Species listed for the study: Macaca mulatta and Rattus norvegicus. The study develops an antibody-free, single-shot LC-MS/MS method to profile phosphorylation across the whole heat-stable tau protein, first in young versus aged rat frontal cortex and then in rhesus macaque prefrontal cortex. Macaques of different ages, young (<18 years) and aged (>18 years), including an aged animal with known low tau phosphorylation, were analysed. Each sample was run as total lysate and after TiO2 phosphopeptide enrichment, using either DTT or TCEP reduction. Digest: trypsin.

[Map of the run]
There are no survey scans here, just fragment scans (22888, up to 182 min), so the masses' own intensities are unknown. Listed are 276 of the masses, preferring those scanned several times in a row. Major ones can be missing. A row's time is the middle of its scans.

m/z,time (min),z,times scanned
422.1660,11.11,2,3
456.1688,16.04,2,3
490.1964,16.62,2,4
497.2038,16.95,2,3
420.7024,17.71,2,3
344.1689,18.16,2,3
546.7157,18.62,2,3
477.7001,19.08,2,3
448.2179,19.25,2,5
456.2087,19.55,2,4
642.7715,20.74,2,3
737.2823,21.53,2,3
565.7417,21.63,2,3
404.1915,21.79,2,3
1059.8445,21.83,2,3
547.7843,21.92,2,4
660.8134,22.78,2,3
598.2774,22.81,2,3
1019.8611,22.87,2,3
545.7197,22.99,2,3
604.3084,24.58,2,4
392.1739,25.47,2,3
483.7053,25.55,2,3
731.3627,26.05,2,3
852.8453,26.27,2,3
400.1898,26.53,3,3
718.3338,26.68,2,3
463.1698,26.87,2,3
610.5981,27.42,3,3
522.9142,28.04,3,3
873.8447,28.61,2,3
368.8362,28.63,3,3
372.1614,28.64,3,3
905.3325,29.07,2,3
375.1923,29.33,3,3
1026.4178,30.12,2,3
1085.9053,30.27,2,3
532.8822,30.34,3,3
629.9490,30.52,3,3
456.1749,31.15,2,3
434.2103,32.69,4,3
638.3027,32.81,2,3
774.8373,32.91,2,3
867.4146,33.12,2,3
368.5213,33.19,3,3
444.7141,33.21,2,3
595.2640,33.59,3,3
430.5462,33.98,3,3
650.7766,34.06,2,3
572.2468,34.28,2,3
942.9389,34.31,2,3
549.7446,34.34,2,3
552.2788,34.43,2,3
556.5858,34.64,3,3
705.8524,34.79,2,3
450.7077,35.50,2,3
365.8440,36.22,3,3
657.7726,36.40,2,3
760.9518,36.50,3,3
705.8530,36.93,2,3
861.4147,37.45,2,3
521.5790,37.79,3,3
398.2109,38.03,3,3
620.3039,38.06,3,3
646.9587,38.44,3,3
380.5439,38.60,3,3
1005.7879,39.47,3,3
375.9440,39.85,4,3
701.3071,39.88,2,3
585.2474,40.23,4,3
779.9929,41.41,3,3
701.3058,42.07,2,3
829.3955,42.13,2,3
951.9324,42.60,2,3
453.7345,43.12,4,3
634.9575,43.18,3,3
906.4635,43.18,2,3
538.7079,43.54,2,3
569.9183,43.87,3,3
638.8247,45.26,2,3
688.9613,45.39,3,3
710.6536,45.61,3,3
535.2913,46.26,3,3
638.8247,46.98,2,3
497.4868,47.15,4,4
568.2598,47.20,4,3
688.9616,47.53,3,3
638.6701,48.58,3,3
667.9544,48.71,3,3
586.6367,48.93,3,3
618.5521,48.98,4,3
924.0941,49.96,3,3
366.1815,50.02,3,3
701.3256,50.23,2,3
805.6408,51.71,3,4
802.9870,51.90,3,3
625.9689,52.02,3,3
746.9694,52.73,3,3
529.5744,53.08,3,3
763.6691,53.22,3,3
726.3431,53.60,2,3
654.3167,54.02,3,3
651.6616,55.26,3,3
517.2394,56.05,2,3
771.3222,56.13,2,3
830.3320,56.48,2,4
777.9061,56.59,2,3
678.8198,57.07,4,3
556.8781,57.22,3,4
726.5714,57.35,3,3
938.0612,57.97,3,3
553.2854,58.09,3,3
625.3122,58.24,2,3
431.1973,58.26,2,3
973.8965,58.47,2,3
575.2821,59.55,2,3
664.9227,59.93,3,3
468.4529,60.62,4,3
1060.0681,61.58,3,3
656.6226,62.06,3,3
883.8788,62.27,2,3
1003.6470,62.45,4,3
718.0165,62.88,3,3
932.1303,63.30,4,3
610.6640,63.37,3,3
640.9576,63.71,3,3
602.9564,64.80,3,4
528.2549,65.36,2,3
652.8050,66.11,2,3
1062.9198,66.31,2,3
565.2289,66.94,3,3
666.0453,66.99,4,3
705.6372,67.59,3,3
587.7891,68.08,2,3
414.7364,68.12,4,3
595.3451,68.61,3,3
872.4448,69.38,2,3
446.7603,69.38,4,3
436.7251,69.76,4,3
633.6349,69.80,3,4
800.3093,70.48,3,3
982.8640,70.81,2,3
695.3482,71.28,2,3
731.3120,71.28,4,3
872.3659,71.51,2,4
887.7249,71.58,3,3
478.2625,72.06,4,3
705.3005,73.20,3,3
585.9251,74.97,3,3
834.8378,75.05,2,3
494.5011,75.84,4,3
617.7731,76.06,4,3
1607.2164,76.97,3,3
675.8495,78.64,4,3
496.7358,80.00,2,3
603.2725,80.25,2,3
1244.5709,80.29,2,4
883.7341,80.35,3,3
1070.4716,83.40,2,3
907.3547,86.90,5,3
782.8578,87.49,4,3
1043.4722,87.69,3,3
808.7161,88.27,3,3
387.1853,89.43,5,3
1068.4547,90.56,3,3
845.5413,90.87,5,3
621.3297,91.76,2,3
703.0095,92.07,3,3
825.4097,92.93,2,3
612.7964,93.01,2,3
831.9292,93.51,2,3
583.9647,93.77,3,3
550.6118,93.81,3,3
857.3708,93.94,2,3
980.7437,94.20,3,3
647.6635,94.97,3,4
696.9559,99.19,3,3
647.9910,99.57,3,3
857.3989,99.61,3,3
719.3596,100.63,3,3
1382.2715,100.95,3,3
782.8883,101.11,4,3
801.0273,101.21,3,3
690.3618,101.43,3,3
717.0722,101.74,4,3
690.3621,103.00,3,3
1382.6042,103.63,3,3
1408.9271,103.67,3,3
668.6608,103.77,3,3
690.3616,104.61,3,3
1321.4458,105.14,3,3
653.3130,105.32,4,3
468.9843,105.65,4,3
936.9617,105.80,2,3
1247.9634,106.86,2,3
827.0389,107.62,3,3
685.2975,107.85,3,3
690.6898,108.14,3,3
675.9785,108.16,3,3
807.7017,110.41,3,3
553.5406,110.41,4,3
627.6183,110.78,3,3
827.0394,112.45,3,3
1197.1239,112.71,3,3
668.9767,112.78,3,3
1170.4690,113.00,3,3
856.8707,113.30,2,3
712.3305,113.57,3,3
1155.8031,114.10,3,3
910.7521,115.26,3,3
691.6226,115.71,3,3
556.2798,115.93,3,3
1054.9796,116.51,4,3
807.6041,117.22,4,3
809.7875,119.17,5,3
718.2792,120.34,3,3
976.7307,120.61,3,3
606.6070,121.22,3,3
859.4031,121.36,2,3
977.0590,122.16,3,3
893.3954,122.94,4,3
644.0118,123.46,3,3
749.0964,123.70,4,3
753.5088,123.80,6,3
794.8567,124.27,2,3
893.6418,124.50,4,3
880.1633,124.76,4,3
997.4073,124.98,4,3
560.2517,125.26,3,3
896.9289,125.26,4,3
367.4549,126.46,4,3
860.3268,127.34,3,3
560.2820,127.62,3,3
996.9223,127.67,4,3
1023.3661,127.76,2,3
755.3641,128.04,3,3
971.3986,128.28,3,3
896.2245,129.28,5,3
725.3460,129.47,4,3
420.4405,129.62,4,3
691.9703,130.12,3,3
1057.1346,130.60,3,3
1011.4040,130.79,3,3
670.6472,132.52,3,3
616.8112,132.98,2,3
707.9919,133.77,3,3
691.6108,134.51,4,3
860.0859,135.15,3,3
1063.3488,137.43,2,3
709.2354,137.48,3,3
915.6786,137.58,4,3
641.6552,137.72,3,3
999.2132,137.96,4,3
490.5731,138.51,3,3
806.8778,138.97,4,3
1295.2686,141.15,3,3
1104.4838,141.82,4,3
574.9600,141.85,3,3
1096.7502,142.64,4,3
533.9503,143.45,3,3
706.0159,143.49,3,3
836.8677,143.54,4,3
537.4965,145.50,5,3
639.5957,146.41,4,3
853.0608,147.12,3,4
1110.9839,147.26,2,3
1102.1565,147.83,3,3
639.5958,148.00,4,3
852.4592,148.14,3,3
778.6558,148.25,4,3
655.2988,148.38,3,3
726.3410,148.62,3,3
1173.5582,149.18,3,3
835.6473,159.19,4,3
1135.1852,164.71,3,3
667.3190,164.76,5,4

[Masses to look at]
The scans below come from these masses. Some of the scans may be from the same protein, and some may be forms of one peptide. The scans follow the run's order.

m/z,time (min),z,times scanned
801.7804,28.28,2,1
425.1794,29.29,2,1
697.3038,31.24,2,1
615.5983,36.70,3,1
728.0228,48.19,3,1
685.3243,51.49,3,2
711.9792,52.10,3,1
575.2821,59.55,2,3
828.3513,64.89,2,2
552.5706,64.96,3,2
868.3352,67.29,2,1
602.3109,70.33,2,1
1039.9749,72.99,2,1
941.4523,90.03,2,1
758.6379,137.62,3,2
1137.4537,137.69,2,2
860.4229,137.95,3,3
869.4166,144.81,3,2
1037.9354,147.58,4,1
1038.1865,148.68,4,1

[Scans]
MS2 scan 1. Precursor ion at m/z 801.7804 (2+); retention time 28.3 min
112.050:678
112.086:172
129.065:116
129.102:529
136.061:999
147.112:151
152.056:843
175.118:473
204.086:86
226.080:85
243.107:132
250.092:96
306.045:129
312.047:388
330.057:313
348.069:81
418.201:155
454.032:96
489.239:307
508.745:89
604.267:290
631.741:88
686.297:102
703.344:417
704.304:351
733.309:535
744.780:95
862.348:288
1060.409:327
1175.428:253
Sequence: AGNSDS(ph)EEEDANER
Estimated confidence: 99%
Interpreted peaks: 112.086 imm. R-NH3, 129.065 b2, 175.118 y1, 226.080 b3-NH3, 243.107 b3, 418.201 y3, 489.239 y4, 604.267 y5, 631.741 y11-H3PO4++, 733.309 y6, 862.348 y7, 1060.409 y9-H3PO4, 1175.428 y10-H3PO4

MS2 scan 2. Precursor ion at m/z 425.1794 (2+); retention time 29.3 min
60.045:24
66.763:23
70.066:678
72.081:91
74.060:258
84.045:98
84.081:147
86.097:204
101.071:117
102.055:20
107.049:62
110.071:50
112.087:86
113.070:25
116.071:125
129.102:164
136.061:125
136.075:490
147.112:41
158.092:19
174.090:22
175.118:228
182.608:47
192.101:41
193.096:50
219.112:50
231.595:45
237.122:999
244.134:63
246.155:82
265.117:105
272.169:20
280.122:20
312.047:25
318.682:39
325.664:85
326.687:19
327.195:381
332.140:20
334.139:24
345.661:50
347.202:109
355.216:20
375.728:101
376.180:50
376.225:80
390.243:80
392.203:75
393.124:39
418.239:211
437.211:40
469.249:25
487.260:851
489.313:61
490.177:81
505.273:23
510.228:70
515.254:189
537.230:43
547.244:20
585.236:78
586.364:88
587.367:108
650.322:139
Sequence: TYS(ph)ATAR
Estimated confidence: 99%
Interpreted peaks: 74.060 a1, 112.087 imm. R-NH3, 136.075 imm. Y, 158.092 y1-NH3, 175.118 y1, 237.122 a2, 244.134 y5-H3PO4++, 246.155 y2, 265.117 b2, 325.664 y6-H3PO4++, 334.139 b3-H3PO4, 347.202 y3, 418.239 y4, 487.260 y5-H3PO4, 585.236 y5, 650.322 y6-H3PO4

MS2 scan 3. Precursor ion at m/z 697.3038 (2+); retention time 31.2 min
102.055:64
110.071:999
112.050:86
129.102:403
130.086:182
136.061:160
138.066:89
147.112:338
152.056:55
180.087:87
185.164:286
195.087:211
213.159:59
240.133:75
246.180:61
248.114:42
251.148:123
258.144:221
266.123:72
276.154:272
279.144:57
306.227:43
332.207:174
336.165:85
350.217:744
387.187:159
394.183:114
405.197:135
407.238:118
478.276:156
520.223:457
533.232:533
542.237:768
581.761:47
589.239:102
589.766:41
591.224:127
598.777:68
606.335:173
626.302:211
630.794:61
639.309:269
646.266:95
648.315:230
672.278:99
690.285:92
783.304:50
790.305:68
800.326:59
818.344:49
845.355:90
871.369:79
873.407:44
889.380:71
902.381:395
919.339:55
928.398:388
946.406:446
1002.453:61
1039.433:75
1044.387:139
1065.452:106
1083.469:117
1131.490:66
Sequence: VLHGAQTS(ph)DEEK
Estimated confidence: 90%
Alternatives: VLHGAQT(ph)SDEEK, 10%
Localization is not certain.
Interpreted peaks (first sequence): 102.055 imm. E, 110.071 imm. H, 129.102 y1-H2O, 130.086 y1-NH3, 147.112 y1, 185.164 a2, 195.087 internal HG, 213.159 b2, 251.148 internal LH, 258.144 y2-H2O, 266.123 internal HGA, 276.154 y2, 332.207 b3-H2O, 350.217 b3, 387.187 y3-H2O, 394.183 internal HGAQ, 405.197 y3, 407.238 b4, 478.276 b5, 520.223 y4, 542.237 y10-H3PO4++, 589.239 y5-H3PO4, 591.224 y10++, 598.777 y11-H3PO4++, 606.335 b6, 648.315 precursor-H3PO4++, 690.285 y6-H3PO4, 818.344 y7-H3PO4, 889.380 y8-H3PO4, 946.406 y9-H3PO4, 1044.387 y9, 1083.469 y10-H3PO4

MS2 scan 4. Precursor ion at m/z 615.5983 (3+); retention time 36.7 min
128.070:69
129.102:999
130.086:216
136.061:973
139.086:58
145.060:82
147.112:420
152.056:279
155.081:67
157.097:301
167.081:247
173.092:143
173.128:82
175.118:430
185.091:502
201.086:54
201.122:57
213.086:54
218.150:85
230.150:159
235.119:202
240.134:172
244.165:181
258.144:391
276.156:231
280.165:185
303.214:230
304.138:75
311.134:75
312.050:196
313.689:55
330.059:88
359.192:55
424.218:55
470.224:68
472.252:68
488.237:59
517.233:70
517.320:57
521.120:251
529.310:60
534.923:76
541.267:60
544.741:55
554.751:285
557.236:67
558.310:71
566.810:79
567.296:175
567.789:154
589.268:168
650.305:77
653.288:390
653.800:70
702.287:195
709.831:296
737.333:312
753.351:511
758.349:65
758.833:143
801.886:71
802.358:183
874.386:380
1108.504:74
Sequence: GSPSLGAS(ph)PHHSSTGEEK
Estimated confidence: 99%
Interpreted peaks: 129.102 y1-H2O, 130.086 y1-NH3, 145.060 b2, 147.112 y1, 258.144 y2-H2O, 276.156 y2, 311.134 b4-H2O, 424.218 b5-H2O, 554.751 y10++, 589.268 y11-H3PO4++, 650.305 y6, 653.288 y13-H3PO4++, 702.287 y13++, 709.831 y14-H3PO4++, 737.333 y7, 753.351 y15-H3PO4++, 758.833 y14++, 801.886 y16-H3PO4++, 874.386 y8, 1108.504 y10

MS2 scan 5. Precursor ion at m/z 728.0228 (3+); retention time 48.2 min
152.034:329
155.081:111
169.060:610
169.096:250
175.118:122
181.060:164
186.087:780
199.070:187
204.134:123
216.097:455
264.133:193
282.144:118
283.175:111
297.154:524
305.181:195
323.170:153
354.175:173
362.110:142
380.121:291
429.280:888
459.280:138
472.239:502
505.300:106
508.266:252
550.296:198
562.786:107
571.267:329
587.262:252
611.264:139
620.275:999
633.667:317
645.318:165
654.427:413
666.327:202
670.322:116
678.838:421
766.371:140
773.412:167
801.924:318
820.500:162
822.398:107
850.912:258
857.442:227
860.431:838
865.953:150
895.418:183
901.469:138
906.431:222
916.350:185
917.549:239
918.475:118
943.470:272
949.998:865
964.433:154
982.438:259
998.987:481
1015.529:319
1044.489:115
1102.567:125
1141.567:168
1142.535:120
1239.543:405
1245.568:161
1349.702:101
Sequence: GQPAQGPVSEESPPS(ph)PKPGKK
Estimated confidence: 99%
Interpreted peaks: 169.060 b2-NH3, 186.087 b2, 264.133 internal SPP-H2O, 282.144 internal SPP, 283.175 internal KPG, 297.154 internal QPA, 354.175 b4, 362.110 internal PPS(ph), 429.280 y4, 459.280 y9-H3PO4++, 508.266 y9++, 550.296 internal PAQGPV, 654.427 y6, 666.327 y19+++, 773.412 y15-H3PO4++, 801.924 y16-H3PO4++, 820.500 y8-H3PO4, 850.912 y16++, 865.953 y17-H3PO4++, 906.431 y17-NH3++, 917.549 y9-H3PO4, 918.475 y8, 949.998 y19-H3PO4++, 998.987 y19++, 1015.529 y9, 1102.567 y10, 1349.702 y13-H3PO4

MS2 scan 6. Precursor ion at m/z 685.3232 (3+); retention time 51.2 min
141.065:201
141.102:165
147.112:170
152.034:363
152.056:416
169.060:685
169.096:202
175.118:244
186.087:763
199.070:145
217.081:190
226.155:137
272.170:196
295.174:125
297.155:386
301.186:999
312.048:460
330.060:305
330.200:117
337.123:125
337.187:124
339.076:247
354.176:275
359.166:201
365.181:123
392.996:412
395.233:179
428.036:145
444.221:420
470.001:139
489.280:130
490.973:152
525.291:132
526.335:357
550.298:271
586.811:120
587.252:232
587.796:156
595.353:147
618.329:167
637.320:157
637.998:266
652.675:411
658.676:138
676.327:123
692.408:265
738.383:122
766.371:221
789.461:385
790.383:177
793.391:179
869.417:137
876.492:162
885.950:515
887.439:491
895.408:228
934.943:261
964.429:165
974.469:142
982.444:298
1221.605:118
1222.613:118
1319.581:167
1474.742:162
Against scan 5, the neutral mass is about 128.10 Da lighter. Shared peaks include that scan's b2 and b4. Moved by the same mass, divided by the ion's charge: scan 5's y4 to 301.186 (y3 here), y6 to 526.335 (y5 here), y8 to 790.383 (y7 here), y9 to 887.439 (y8 here), y9++ to 444.221 (y8++ here).
Sequence: GQPAQGPVSEESPPS(ph)PKPGK
Estimated confidence: 99%
Interpreted peaks: 141.102 internal PA-CO, 147.112 y1, 169.060 b2-NH3, 169.096 internal PA, 186.087 b2, 199.070 internal SE-H2O, 217.081 internal SE, 226.155 internal PK, 297.155 internal QPA, 301.186 y3, 354.176 b4, 395.233 y8-H3PO4++, 444.221 y8++, 526.335 y5, 550.298 internal PAQGPV, 595.353 y6-H3PO4, 692.408 y7-H3PO4, 789.461 y8-H3PO4, 790.383 y7, 869.417 y8-H2O, 876.492 y9-H3PO4, 885.950 y18-H3PO4++, 887.439 y8, 934.943 y18++, 974.469 y9, 1221.605 y12-H3PO4, 1222.613 y12-H3PO4 M+1, 1319.581 y12, 1474.742 y15-H3PO4

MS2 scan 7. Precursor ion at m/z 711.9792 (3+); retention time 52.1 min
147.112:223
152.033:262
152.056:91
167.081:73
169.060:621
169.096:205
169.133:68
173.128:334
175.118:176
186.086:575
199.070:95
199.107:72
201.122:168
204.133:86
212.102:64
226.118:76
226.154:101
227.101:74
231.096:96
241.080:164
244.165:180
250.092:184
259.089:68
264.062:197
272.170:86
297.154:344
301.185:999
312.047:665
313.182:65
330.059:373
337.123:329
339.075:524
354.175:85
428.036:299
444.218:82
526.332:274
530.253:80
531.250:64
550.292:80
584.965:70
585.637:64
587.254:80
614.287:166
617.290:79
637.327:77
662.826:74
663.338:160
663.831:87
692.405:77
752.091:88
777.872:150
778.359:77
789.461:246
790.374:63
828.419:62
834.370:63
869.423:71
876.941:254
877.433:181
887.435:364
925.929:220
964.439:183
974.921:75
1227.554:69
Relative to scan 6, the neutral mass is about 79.97 Da heavier. Recurring here: scan 6's b2, b4, y1, y3, y5, y7, y8 and y8++. Moved by the same mass, divided by the ion's charge: that scan's y18++ to 974.921.
Sequence: GQPAQGPVSEES(ph)PPS(ph)PKPGK
Estimated confidence: 80%
Alternatives: GQPAQGPVS(ph)EESPPS(ph)PKPGK, 10%
Localization is not certain.
Interpreted peaks (first sequence): 147.112 y1, 169.060 b2-NH3, 186.086 b2, 204.133 y2, 297.154 internal QPA, 301.185 y3, 354.175 b4, 444.218 y8++, 526.332 y5, 550.292 internal PAQGPV, 587.254 internal PPS(ph)PK, 692.405 y7-H3PO4, 789.461 y8-H3PO4, 790.374 y7, 869.423 y8-H2O, 887.435 y8, 925.929 y18-H3PO4++, 974.921 y18++

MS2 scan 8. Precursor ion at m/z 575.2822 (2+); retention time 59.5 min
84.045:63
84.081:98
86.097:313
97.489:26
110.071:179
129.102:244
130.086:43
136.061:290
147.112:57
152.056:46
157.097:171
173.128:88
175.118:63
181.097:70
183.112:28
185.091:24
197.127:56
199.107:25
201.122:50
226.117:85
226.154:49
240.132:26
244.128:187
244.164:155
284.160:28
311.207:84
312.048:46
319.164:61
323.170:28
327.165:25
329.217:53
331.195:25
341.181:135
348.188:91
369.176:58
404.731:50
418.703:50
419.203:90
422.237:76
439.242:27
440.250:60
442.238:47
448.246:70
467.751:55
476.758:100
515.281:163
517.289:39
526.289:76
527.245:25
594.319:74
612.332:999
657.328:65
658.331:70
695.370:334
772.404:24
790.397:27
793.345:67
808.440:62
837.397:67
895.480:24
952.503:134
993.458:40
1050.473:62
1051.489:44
Sequence: VGSLT(ph)PPSSPK
Estimated confidence: 99%
Interpreted peaks: 84.081 imm. K-NH3, 86.097 imm. L/I, 129.102 a2, 130.086 y1-NH3, 147.112 y1, 157.097 b2, 173.128 internal SL-CO, 183.112 internal SL-H2O, 185.091 internal PS, 201.122 internal SL, 226.117 b3-H2O, 226.154 y2-H2O, 244.128 b3, 244.164 y2, 331.195 y3, 348.188 y7-H3PO4++, 369.176 internal PPSS, 404.731 y8-H3PO4++, 440.250 b5-H3PO4, 448.246 y9-H3PO4++, 476.758 y10-H3PO4++, 515.281 y5, 526.289 precursor-H3PO4++, 594.319 y6-H2O, 612.332 y6, 695.370 y7-H3PO4, 793.345 y7, 895.480 y9-H3PO4, 952.503 y10-H3PO4, 993.458 y9, 1050.473 y10

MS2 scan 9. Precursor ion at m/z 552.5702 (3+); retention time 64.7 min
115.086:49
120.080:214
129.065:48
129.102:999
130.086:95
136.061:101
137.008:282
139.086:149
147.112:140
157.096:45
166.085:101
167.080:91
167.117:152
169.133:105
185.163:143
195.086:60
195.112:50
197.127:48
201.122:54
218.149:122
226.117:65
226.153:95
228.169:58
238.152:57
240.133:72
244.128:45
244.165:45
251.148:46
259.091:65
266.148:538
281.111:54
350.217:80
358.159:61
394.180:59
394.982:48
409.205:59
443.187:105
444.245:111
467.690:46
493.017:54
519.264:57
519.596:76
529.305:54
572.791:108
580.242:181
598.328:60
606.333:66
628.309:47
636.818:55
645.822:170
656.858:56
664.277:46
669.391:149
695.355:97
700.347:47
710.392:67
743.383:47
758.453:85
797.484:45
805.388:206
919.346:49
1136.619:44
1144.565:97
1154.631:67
Against scan 3, the neutral mass is about 262.10 Da heavier. The peaks in common include that scan's b3 and b6. Shifted by that mass: scan 3's y1 to 409.205 (y3 here).
Sequence: VLHGAQTS(ph)DEEKDF
Estimated confidence: 55%
Alternatives: VLHGAQT(ph)SDEEKDF, 35%
Localization is not certain.
Interpreted peaks (first sequence): 120.080 imm. F, 166.085 y1, 185.163 a2, 281.111 y2, 350.217 b3, 409.205 y3, 606.333 b6

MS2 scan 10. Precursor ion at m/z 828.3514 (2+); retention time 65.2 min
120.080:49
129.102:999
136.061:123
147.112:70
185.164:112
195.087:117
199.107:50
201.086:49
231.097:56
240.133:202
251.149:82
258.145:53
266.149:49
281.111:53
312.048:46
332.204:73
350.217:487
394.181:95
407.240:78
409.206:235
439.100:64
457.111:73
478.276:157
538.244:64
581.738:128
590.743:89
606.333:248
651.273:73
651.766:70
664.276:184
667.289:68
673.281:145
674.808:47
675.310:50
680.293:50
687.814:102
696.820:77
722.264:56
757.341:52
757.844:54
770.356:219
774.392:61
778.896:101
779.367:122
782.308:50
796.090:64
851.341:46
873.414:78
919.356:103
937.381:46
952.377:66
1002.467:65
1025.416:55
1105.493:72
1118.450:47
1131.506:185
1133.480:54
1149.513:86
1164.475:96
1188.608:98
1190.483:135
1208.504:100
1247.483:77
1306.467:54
Compared with scan 3, this peptide measures about 262.10 Da heavier. Recurring here: scan 3's b3, b4, b5 and b6. Moved by the same mass: that scan's y1 to 409.206 (y3 here), y2 to 538.244 (y4 here), y3 to 667.289 (y5 here), y4 to 782.308 (y6 here), y9 to 1306.467 (y11 here).
Sequence: VLHGAQTS(ph)DEEKDF
Estimated confidence: 85%
Alternatives: VLHGAQT(ph)SDEEKDF, 10%
Localization is not certain.
Interpreted peaks (first sequence): 120.080 imm. F, 185.164 a2, 281.111 y2, 332.204 b3-H2O, 350.217 b3, 394.181 internal HGAQ, 407.240 b4, 409.206 y3, 478.276 b5, 538.244 y4, 606.333 b6, 667.289 y5, 673.281 y12-H3PO4++, 696.820 b13-H3PO4++, 722.264 y12++, 779.367 precursor-H3PO4++, 782.308 y6, 851.341 y7-H3PO4, 952.377 y8-H3PO4, 1118.450 b10, 1149.513 b11-H3PO4, 1208.504 y11-H3PO4, 1247.483 b11, 1306.467 y11

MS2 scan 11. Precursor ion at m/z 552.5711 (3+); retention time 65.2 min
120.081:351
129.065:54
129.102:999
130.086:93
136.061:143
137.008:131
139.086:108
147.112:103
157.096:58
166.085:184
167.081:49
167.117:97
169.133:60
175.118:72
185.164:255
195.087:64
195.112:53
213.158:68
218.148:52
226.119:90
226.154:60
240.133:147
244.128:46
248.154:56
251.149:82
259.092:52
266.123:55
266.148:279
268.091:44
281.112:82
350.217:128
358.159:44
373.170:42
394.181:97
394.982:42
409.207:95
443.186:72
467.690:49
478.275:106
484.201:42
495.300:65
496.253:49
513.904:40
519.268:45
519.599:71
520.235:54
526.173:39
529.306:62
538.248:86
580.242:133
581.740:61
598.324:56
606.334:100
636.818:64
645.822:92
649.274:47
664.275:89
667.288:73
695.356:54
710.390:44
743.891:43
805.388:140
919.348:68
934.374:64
The same neutral mass as scan 10, in a different charge state and at about the same time. The peaks in common include scan 10's b3, b5, b6, y2, y3, y4 and y5.
Sequence: VLHGAQTS(ph)DEEKDF
Estimated confidence: 55%
Alternatives: VLHGAQT(ph)SDEEKDF, 40%
Localization is not certain.
Interpreted peaks (first sequence): 120.081 imm. F, 166.085 y1, 185.164 a2, 213.158 b2, 266.123 internal HGA, 281.112 y2, 350.217 b3, 373.170 internal EKD, 394.181 internal HGAQ, 409.207 y3, 478.275 b5, 520.235 y4-H2O, 538.248 y4, 606.334 b6, 649.274 y5-H2O, 667.288 y5

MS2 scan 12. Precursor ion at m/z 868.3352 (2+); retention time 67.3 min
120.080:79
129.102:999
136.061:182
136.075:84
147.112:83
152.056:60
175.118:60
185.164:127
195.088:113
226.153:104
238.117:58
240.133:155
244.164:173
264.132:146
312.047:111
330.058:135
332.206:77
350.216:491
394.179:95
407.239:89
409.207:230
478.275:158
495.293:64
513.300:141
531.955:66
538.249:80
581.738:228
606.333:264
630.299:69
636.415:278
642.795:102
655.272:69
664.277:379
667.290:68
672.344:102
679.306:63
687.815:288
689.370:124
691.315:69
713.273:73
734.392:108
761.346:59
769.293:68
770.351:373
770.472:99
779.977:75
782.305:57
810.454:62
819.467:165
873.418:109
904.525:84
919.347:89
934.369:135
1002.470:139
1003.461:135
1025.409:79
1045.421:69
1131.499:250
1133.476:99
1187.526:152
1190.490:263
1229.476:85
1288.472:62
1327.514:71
Against scan 10, this peptide measures about 79.97 Da heavier. Recurring here: that scan's b3, b4, b5, b6, y3, y4 and y5.
Sequence: VLHGAQT(ph)S(ph)DEEKDF
Estimated confidence: 99%
Interpreted peaks: 120.080 imm. F, 185.164 a2, 332.206 b3-H2O, 350.216 b3, 394.179 b7++, 407.239 b4, 409.207 y3, 478.275 b5, 538.249 y4, 606.333 b6, 667.290 y5, 689.370 b7-H3PO4, 713.273 y12-H3PO4++, 1229.476 b11-H3PO4, 1288.472 y11-H3PO4

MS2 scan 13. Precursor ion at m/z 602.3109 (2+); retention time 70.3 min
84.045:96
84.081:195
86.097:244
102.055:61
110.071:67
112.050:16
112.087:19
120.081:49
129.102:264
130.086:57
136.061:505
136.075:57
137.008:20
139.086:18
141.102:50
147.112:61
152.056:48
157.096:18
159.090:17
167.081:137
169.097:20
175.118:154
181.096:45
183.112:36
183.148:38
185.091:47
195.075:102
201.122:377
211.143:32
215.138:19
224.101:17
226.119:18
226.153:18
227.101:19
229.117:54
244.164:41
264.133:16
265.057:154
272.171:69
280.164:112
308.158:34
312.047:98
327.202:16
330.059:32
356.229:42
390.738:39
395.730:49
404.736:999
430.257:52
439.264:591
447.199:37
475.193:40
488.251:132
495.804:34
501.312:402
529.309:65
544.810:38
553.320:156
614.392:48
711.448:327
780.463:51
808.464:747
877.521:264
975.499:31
Sequence: DLPS(ph)PLPTKR
Estimated confidence: 99%
Interpreted peaks: 84.081 imm. K-NH3, 86.097 imm. L/I, 112.087 imm. R-NH3, 175.118 y1, 201.122 a2, 229.117 b2, 308.158 b3-H2O, 327.202 internal PTK, 356.229 y6++, 390.738 y7-H3PO4++, 439.264 y8-H3PO4++, 475.193 internal LPS(ph)P, 488.251 y8++, 495.804 y9-H3PO4++, 501.312 y4, 553.320 precursor-H3PO4++, 614.392 y5, 711.448 y6, 780.463 y7-H3PO4, 877.521 y8-H3PO4, 975.499 y8

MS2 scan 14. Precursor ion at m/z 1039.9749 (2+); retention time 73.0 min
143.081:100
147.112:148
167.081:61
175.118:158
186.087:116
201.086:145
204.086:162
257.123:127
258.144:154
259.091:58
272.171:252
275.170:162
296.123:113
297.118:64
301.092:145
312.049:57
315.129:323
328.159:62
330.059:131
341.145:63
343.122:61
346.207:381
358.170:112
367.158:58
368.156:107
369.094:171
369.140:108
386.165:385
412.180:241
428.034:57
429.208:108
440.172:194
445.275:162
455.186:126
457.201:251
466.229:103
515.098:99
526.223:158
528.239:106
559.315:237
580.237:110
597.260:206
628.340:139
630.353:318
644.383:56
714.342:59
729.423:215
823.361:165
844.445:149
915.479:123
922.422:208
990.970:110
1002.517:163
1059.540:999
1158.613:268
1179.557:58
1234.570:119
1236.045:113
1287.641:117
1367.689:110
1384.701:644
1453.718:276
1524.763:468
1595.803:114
Sequence: AENAAAS(ph)PEVGSADVANVAQK
Estimated confidence: 99%
Interpreted peaks: 143.081 internal AA, 147.112 y1, 186.087 internal NA, 201.086 b2, 257.123 internal NAA, 258.144 y2-NH3, 275.170 y2, 297.118 b3-H2O, 315.129 b3, 328.159 internal NAAA, 346.207 y3, 358.170 a4, 368.156 b4-H2O, 369.140 b4-NH3, 386.165 b4, 429.208 a5, 440.172 b5-NH3, 445.275 y4, 457.201 b5, 528.239 b6, 559.315 y5, 597.260 b7-H3PO4, 630.353 y6, 729.423 y7, 823.361 b9-H3PO4, 844.445 y8, 915.479 y9, 922.422 b10-H3PO4, 1002.517 y10, 1059.540 y11, 1158.613 y12, 1287.641 y13, 1384.701 y14, 1453.718 y15-H3PO4, 1524.763 y16-H3PO4, 1595.803 y17-H3PO4

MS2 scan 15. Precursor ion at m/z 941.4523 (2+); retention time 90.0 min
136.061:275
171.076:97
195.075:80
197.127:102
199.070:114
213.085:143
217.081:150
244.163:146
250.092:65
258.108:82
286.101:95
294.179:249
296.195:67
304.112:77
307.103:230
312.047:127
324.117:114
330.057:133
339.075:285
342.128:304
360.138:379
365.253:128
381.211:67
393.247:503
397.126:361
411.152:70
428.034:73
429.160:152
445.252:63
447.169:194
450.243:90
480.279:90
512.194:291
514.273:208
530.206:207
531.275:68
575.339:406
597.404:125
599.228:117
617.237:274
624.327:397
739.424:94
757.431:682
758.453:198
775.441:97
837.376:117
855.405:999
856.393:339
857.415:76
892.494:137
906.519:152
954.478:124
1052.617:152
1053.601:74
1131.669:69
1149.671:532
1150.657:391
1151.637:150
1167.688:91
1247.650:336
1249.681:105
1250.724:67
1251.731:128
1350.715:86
Sequence: (ac)-TSESTSPPVVPPLHS(ph)PK
Estimated confidence: 99%
Interpreted peaks: 197.127 internal PV, 199.070 internal SE-H2O, 213.085 b2-H2O, 217.081 internal SE, 244.163 y2, 286.101 internal SES-H2O, 294.179 internal PPV, 296.195 internal PVV, 304.112 internal SES, 342.128 b3-H2O, 360.138 b3, 381.211 internal SPPV, 393.247 internal PPVV, 429.160 b4-H2O, 445.252 internal PPLH, 447.169 b4, 450.243 y4-H3PO4, 530.206 b5-H2O, 575.339 y11-H3PO4++, 617.237 b6-H2O, 624.327 y11++, 757.431 y7-H3PO4, 855.405 y7, 954.478 y8, 1052.617 y10-H3PO4, 1149.671 y11-H3PO4, 1247.650 y11

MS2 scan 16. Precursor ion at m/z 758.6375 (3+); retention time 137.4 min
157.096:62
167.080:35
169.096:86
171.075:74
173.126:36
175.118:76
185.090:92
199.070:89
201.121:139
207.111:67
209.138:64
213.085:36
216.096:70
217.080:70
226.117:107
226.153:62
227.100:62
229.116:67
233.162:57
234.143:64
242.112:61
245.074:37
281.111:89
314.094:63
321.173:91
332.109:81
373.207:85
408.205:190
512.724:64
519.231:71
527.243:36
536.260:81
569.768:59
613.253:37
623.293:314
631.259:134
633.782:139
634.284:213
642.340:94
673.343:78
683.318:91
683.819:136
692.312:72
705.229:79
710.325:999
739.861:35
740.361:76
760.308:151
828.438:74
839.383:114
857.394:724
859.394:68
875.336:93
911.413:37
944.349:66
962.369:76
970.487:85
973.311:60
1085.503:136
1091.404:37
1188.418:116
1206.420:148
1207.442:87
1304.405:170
Sequence: GLFS(ph)DEEDSEDLFSSQSSSK
Estimated confidence: 99%
Interpreted peaks: 199.070 internal SE-H2O, 201.121 internal DL-CO, 216.096 internal SQ, 217.080 internal SE, 229.116 internal DL, 234.143 y2, 245.074 internal DE, 321.173 y3, 408.205 y4, 519.231 y5-NH3, 536.260 y5, 623.293 y6, 692.312 y7-H2O, 710.325 y7, 760.308 b7-H3PO4, 839.383 y8-H2O, 857.394 y8, 875.336 b8-H3PO4, 962.369 b9-H3PO4, 973.311 b8, 1085.503 y10, 1091.404 b10-H3PO4, 1304.405 b11

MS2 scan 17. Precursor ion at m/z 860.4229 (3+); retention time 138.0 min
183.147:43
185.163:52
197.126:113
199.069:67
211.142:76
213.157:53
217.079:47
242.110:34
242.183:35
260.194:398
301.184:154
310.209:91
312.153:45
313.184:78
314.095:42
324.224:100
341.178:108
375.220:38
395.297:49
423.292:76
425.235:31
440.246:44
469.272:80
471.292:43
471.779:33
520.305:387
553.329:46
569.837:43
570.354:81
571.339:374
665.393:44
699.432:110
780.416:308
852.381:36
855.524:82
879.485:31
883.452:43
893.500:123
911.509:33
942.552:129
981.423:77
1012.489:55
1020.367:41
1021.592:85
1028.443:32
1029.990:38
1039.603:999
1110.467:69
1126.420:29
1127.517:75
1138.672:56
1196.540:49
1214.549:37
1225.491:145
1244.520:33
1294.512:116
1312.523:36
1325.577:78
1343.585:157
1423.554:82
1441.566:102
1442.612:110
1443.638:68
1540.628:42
Sequence: VPLLFS(ph)DEEDSEVPSGVKPVDLK
Estimated confidence: 95%
Alternatives: PVLLFS(ph)DEEDSEVPSGVKPVDLK, 5%
The peaks leave doubt about the order of one residue pair.
Interpreted peaks (first sequence): 183.147 internal PL-CO, 197.126 b2, 199.069 internal SE-H2O, 211.142 internal PL, 217.079 internal SE, 242.110 internal PSG, 242.183 y2-H2O, 260.194 y2, 310.209 b3, 312.153 internal PVD, 324.224 internal PLL, 341.178 internal VPSG, 375.220 y3, 395.297 a4, 423.292 b4, 425.235 internal PVDL, 440.246 internal KPVD, 469.272 internal PSGVK, 471.292 internal PLLF, 471.779 y9++, 520.305 y10++, 553.329 y5-H2O, 569.837 y11++, 570.354 b5, 571.339 y5, 699.432 y6, 852.381 b7, 855.524 y8, 883.452 b8-H3PO4, 942.552 y9, 981.423 b8, 1012.489 b9-H3PO4, 1021.592 y10-H2O, 1029.990 y19-H3PO4++, 1039.603 y10, 1110.467 b9, 1127.517 b10-H3PO4, 1138.672 y11, 1214.549 b11-H3PO4, 1225.491 b10, 1294.512 b11-H2O, 1312.523 b11, 1343.585 b12-H3PO4, 1423.554 b12-H2O, 1441.566 b12, 1540.628 b13

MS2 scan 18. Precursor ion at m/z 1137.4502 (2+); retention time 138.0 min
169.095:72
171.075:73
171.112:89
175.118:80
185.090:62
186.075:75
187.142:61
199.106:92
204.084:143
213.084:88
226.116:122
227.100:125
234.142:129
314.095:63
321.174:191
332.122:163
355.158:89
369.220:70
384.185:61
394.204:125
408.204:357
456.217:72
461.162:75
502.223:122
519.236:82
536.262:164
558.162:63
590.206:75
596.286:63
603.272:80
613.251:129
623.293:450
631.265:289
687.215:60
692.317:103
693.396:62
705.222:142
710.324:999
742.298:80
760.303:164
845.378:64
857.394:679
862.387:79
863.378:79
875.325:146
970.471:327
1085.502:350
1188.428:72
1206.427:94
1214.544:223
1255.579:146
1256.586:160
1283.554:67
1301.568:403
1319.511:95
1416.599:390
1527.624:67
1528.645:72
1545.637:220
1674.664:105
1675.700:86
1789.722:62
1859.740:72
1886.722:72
The same neutral mass as scan 16, in a different charge state. Shared peaks include that scan's y2, y3, y4, y5, y6, y7, y8 and y10.
Sequence: GLFS(ph)DEEDSEDLFSSQSSSK
Estimated confidence: 99%
Interpreted peaks: 171.112 b2, 234.142 y2, 321.174 y3, 408.204 y4, 502.223 b5-H3PO4, 519.236 y5-NH3, 536.262 y5, 623.293 y6, 631.265 b6-H3PO4, 692.317 y7-H2O, 710.324 y7, 760.303 b7-H3PO4, 857.394 y8, 875.325 b8-H3PO4, 970.471 y9, 1085.502 y10, 1206.427 b11-H3PO4, 1214.544 y11, 1283.554 y12-H2O, 1301.568 y12, 1319.511 b12-H3PO4, 1416.599 y13, 1527.624 y14-H2O, 1545.637 y14, 1674.664 y15, 1789.722 y16

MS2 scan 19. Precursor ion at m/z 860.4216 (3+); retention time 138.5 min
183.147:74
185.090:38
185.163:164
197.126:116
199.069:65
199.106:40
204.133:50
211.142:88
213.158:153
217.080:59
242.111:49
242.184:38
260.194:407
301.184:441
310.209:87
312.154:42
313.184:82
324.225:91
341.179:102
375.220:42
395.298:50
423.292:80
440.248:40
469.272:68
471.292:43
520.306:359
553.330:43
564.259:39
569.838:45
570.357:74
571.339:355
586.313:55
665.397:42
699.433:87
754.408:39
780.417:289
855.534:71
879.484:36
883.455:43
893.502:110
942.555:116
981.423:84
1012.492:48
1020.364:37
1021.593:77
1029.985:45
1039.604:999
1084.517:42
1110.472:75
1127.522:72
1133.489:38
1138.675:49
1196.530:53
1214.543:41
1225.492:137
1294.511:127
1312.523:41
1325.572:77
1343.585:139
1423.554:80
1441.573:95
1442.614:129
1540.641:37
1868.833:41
The same precursor as scan 17. The peaks in common include that scan's y3, y5, y6, y9, y10, y10++, y11 and y11++.
Sequence: VPLLFS(ph)DEEDSEVPSGVKPVDLK
Estimated confidence: 95%
Interpreted peaks: 183.147 internal PL-CO, 185.090 internal PS, 197.126 b2, 199.069 internal SE-H2O, 211.142 internal PL, 217.080 internal SE, 242.111 internal PSG, 242.184 y2-H2O, 260.194 y2, 310.209 b3, 312.154 internal PVD, 324.225 internal PLL, 341.179 internal VPSG, 375.220 y3, 395.298 a4, 423.292 b4, 440.248 internal KPVD, 469.272 internal PSGVK, 471.292 internal PLLF, 520.306 y10++, 553.330 y5-H2O, 569.838 y11++, 570.357 b5, 571.339 y5, 699.433 y6, 754.408 b7-H3PO4, 883.455 b8-H3PO4, 942.555 y9, 981.423 b8, 1012.492 b9-H3PO4, 1021.593 y10-H2O, 1029.985 y19-H3PO4++, 1039.604 y10, 1110.472 b9, 1127.522 b10-H3PO4, 1138.675 y11, 1214.543 b11-H3PO4, 1225.492 b10, 1294.511 b11-H2O, 1312.523 b11, 1343.585 b12-H3PO4, 1423.554 b12-H2O, 1441.573 b12, 1540.641 b13

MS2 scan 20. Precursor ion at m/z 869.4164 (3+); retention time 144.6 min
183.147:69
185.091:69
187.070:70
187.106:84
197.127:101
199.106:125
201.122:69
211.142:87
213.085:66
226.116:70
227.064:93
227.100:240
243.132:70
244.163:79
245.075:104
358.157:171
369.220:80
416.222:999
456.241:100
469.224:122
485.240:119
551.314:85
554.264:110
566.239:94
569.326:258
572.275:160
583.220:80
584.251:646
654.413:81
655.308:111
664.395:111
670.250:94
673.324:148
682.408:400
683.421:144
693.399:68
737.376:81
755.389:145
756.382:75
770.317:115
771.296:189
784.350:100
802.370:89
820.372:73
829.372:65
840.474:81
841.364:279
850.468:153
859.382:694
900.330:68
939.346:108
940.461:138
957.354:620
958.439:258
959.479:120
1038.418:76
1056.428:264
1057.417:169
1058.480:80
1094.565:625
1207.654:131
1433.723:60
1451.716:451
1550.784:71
Sequence: LPSGTLIGEPELEDVVGETSS(ph)PGSR
Estimated confidence: 98%
Interpreted peaks: 183.147 a2, 185.091 internal PS, 187.070 internal GE, 199.106 internal EP-CO, 211.142 b2, 227.064 internal ED-H2O, 227.100 internal EP, 243.132 internal EL, 245.075 internal ED, 358.157 internal LED, 416.222 y4, 456.241 b5, 469.224 internal EPEL, 485.240 y5-H3PO4, 551.314 b6-H2O, 569.326 b6, 572.275 y6-H3PO4, 583.220 y5, 584.251 internal PELED, 654.413 a7, 664.395 b7-H2O, 670.250 y6, 673.324 y7-H3PO4, 682.408 b7, 771.296 y7, 802.370 y8-H3PO4, 850.468 b9-H2O, 859.382 y9-H3PO4, 939.346 y9-H2O, 957.354 y9, 1038.418 y10-H2O, 1056.428 y10, 1094.565 b11, 1207.654 b12, 1451.716 b14, 1550.784 b15

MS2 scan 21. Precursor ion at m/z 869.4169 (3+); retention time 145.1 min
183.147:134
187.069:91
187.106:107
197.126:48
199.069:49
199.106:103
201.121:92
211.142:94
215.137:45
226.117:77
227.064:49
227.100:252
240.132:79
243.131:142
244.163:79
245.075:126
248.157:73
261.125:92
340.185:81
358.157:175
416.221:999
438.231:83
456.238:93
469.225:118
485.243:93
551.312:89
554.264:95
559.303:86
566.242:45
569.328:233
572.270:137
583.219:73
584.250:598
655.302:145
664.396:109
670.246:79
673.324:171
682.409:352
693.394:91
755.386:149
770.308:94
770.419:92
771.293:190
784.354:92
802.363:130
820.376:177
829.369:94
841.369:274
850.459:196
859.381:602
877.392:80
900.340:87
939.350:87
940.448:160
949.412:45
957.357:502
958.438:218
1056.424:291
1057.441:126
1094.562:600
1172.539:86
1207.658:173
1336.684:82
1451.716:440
Same precursor as scan 20. Shared peaks include scan 20's b12, b14, y4, y5, y6, y7, y9 and y10.
Sequence: LPSGTLIGEPELEDVVGETSS(ph)PGSR
Estimated confidence: 98%
Interpreted peaks: 183.147 a2, 187.069 internal GE, 197.126 internal TL-H2O, 199.106 internal EP-CO, 211.142 b2, 215.137 internal TL, 227.064 internal ED-H2O, 227.100 internal EP, 243.131 internal EL, 245.075 internal ED, 340.185 internal PEL, 358.157 internal LED, 416.221 y4, 438.231 b5-H2O, 456.238 b5, 469.225 internal EPEL, 485.243 y5-H3PO4, 551.312 b6-H2O, 569.328 b6, 572.270 y6-H3PO4, 583.219 y5, 584.250 internal PELED, 664.396 b7-H2O, 670.246 y6, 673.324 y7-H3PO4, 682.409 b7, 771.293 y7, 802.363 y8-H3PO4, 850.459 b9-H2O, 859.381 y9-H3PO4, 900.340 y8, 939.350 y9-H2O, 957.357 y9, 958.438 y10-H3PO4, 1056.424 y10, 1094.562 b11, 1172.539 y12-H3PO4, 1207.658 b12, 1336.684 b13, 1451.716 b14

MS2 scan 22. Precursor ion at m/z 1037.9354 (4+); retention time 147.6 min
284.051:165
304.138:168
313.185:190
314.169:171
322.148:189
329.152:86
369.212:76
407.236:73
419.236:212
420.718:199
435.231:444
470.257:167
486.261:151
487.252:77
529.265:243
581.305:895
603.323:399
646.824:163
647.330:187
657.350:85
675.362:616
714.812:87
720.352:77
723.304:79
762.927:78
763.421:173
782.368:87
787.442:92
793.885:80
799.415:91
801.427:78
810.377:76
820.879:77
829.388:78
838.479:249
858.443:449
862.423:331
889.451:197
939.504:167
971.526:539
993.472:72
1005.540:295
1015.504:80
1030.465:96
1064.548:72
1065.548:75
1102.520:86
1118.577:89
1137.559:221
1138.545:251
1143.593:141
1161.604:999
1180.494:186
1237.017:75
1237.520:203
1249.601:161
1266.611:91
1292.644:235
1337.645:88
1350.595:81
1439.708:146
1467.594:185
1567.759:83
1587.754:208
Sequence: SPHLPAPTGLFDDDDNDS(ph)DEDDNFFMPSSSKPSKTDK
Estimated confidence: 90%
Interpreted peaks: 304.138 b3-H2O, 313.185 internal SKP, 322.148 b3, 369.212 internal PTGL, 407.236 a4, 419.236 internal HLPA, 420.718 b9-H2O++, 435.231 b4, 486.261 b10++, 581.305 y11++, 603.323 b6, 646.824 y12++, 647.330 y12++ M+1, 657.350 y6-H2O, 675.362 y6, 720.352 y13++, 793.885 y14++, 801.427 b8, 858.443 b9, 971.526 b10, 1030.465 y18++, 1064.548 y10, 1065.548 y10 M+1, 1118.577 b11, 1143.593 y11-H2O, 1161.604 y11, 1237.017 y22-H3PO4++, 1237.520 y22-H3PO4++ M+1, 1292.644 y12, 1439.708 y13

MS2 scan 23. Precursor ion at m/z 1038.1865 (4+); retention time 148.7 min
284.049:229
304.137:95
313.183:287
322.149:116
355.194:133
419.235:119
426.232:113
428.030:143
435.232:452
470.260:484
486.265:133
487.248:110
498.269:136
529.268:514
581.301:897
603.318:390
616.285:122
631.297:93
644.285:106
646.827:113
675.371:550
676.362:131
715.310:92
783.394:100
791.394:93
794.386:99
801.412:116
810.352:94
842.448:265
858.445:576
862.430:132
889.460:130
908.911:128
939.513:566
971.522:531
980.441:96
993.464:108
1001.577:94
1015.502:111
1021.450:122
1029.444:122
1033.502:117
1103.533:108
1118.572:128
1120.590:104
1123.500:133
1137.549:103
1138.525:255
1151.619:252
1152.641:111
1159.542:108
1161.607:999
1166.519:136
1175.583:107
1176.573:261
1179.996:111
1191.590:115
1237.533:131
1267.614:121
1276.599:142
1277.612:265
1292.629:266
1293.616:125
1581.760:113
Sequence: SPHLPAPTGLFDDDDNDS(ph)DEDDNFFMPSSSKPSKTDK at M+1
Estimated confidence: 60%
Alternatives: SPHLPAPTGLFDDDDNDS(ph)DEDDN(deam)FFMPSSSKPSKTDK, 20%; SPHLPAPTGLFDDDDN(deam)DS(ph)DEDDNFFMPSSSKPSKTDK, 10%
Deamidation and a 13C precursor both add about 1 Da.
Interpreted peaks (first sequence): 304.137 b3-H2O, 313.183 internal SKP, 322.149 b3, 419.235 internal HLPA, 435.232 b4, 486.265 b10++, 487.248 internal PSSSK, 581.301 y11++, 603.318 b6, 644.285 y17+++, 646.827 y12++, 675.371 y6, 783.394 b8-H2O, 801.412 b8, 858.445 b9, 971.522 b10, 1021.450 y18-H2O++, 1118.572 b11, 1161.607 y11, 1179.996 y21-H3PO4++, 1292.629 y12

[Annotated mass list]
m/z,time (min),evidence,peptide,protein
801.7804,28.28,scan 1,AGNSDS(ph)EEEDANER,Washc2
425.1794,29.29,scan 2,TYS(ph)ATAR,Csdc2
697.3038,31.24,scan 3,VLHGAQTS(ph)DEEK (site uncertain),Slirp
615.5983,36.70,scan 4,GSPSLGAS(ph)PHHSSTGEEK,Rab11fip5
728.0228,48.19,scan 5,GQPAQGPVSEESPPS(ph)PKPGKK,Washc2
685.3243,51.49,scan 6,GQPAQGPVSEESPPS(ph)PKPGK,Washc2
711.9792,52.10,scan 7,GQPAQGPVSEES(ph)PPS(ph)PKPGK (site uncertain),Washc2
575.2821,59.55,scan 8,VGSLT(ph)PPSSPK,AP2-associated protein kinase 1 (A0A8J8YR89)
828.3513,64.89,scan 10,VLHGAQTS(ph)DEEKDF (site uncertain),Slirp
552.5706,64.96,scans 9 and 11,VLHGAQTS(ph)DEEKDF (site uncertain),Slirp
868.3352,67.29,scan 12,VLHGAQT(ph)S(ph)DEEKDF,Slirp
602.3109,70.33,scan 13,DLPS(ph)PLPTKR,Csdc2
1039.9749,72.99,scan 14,AENAAAS(ph)PEVGSADVANVAQK,Washc2
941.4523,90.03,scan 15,(ac)-TSESTSPPVVPPLHS(ph)PK,Csdc2
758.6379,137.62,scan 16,GLFS(ph)DEEDSEDLFSSQSSSK,Washc2
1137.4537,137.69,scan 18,GLFS(ph)DEEDSEDLFSSQSSSK,Washc2
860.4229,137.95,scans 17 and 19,VPLLFS(ph)DEEDSEVPSGVKPVDLK,Washc2
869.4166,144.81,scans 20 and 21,LPSGTLIGEPELEDVVGETSS(ph)PGSR,Rab11fip5
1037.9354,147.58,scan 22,SPHLPAPTGLFDDDDNDS(ph)DEDDNFFMPSSSKPSKTDK,Washc2
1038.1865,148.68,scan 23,SPHLPAPTGLFDDDDNDS(ph)DEDDNFFMPSSSKPSKTDK at M+1 (uncertain),Washc2

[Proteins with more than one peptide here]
- Scans 1, 5, 6, 7, 14, 16, 17, 18, 19, 22 and 23: 7 peptides of WASH complex subunit 2 (Washc2, Q80X08, Rattus norvegicus). These scans cover residues 154-167, 373-393, 431-467, 528-547 and 715-758 of its 1328 residues.
- Scans 2, 13 and 15: 3 peptides of Cold shock domain-containing protein C2 (Csdc2, Q63430, Rattus norvegicus). These scans cover residues 2-18, 45-54 and 57-63 of its 154 residues.
- Scans 3, 9, 10, 11 and 12: 2 peptides of SRA stem-loop-interacting RNA-binding protein, mitochondrial (Slirp, D4A4W6, Rattus norvegicus). These scans cover residues 143-156 of its 156 residues.
- Scans 4, 20 and 21: 2 peptides of Rab11 family-interacting protein 5 (Rab11fip5, A0A0G2K1W1, Rattus norvegicus). These scans cover residues 482-499 and 949-973 of its 1317 residues.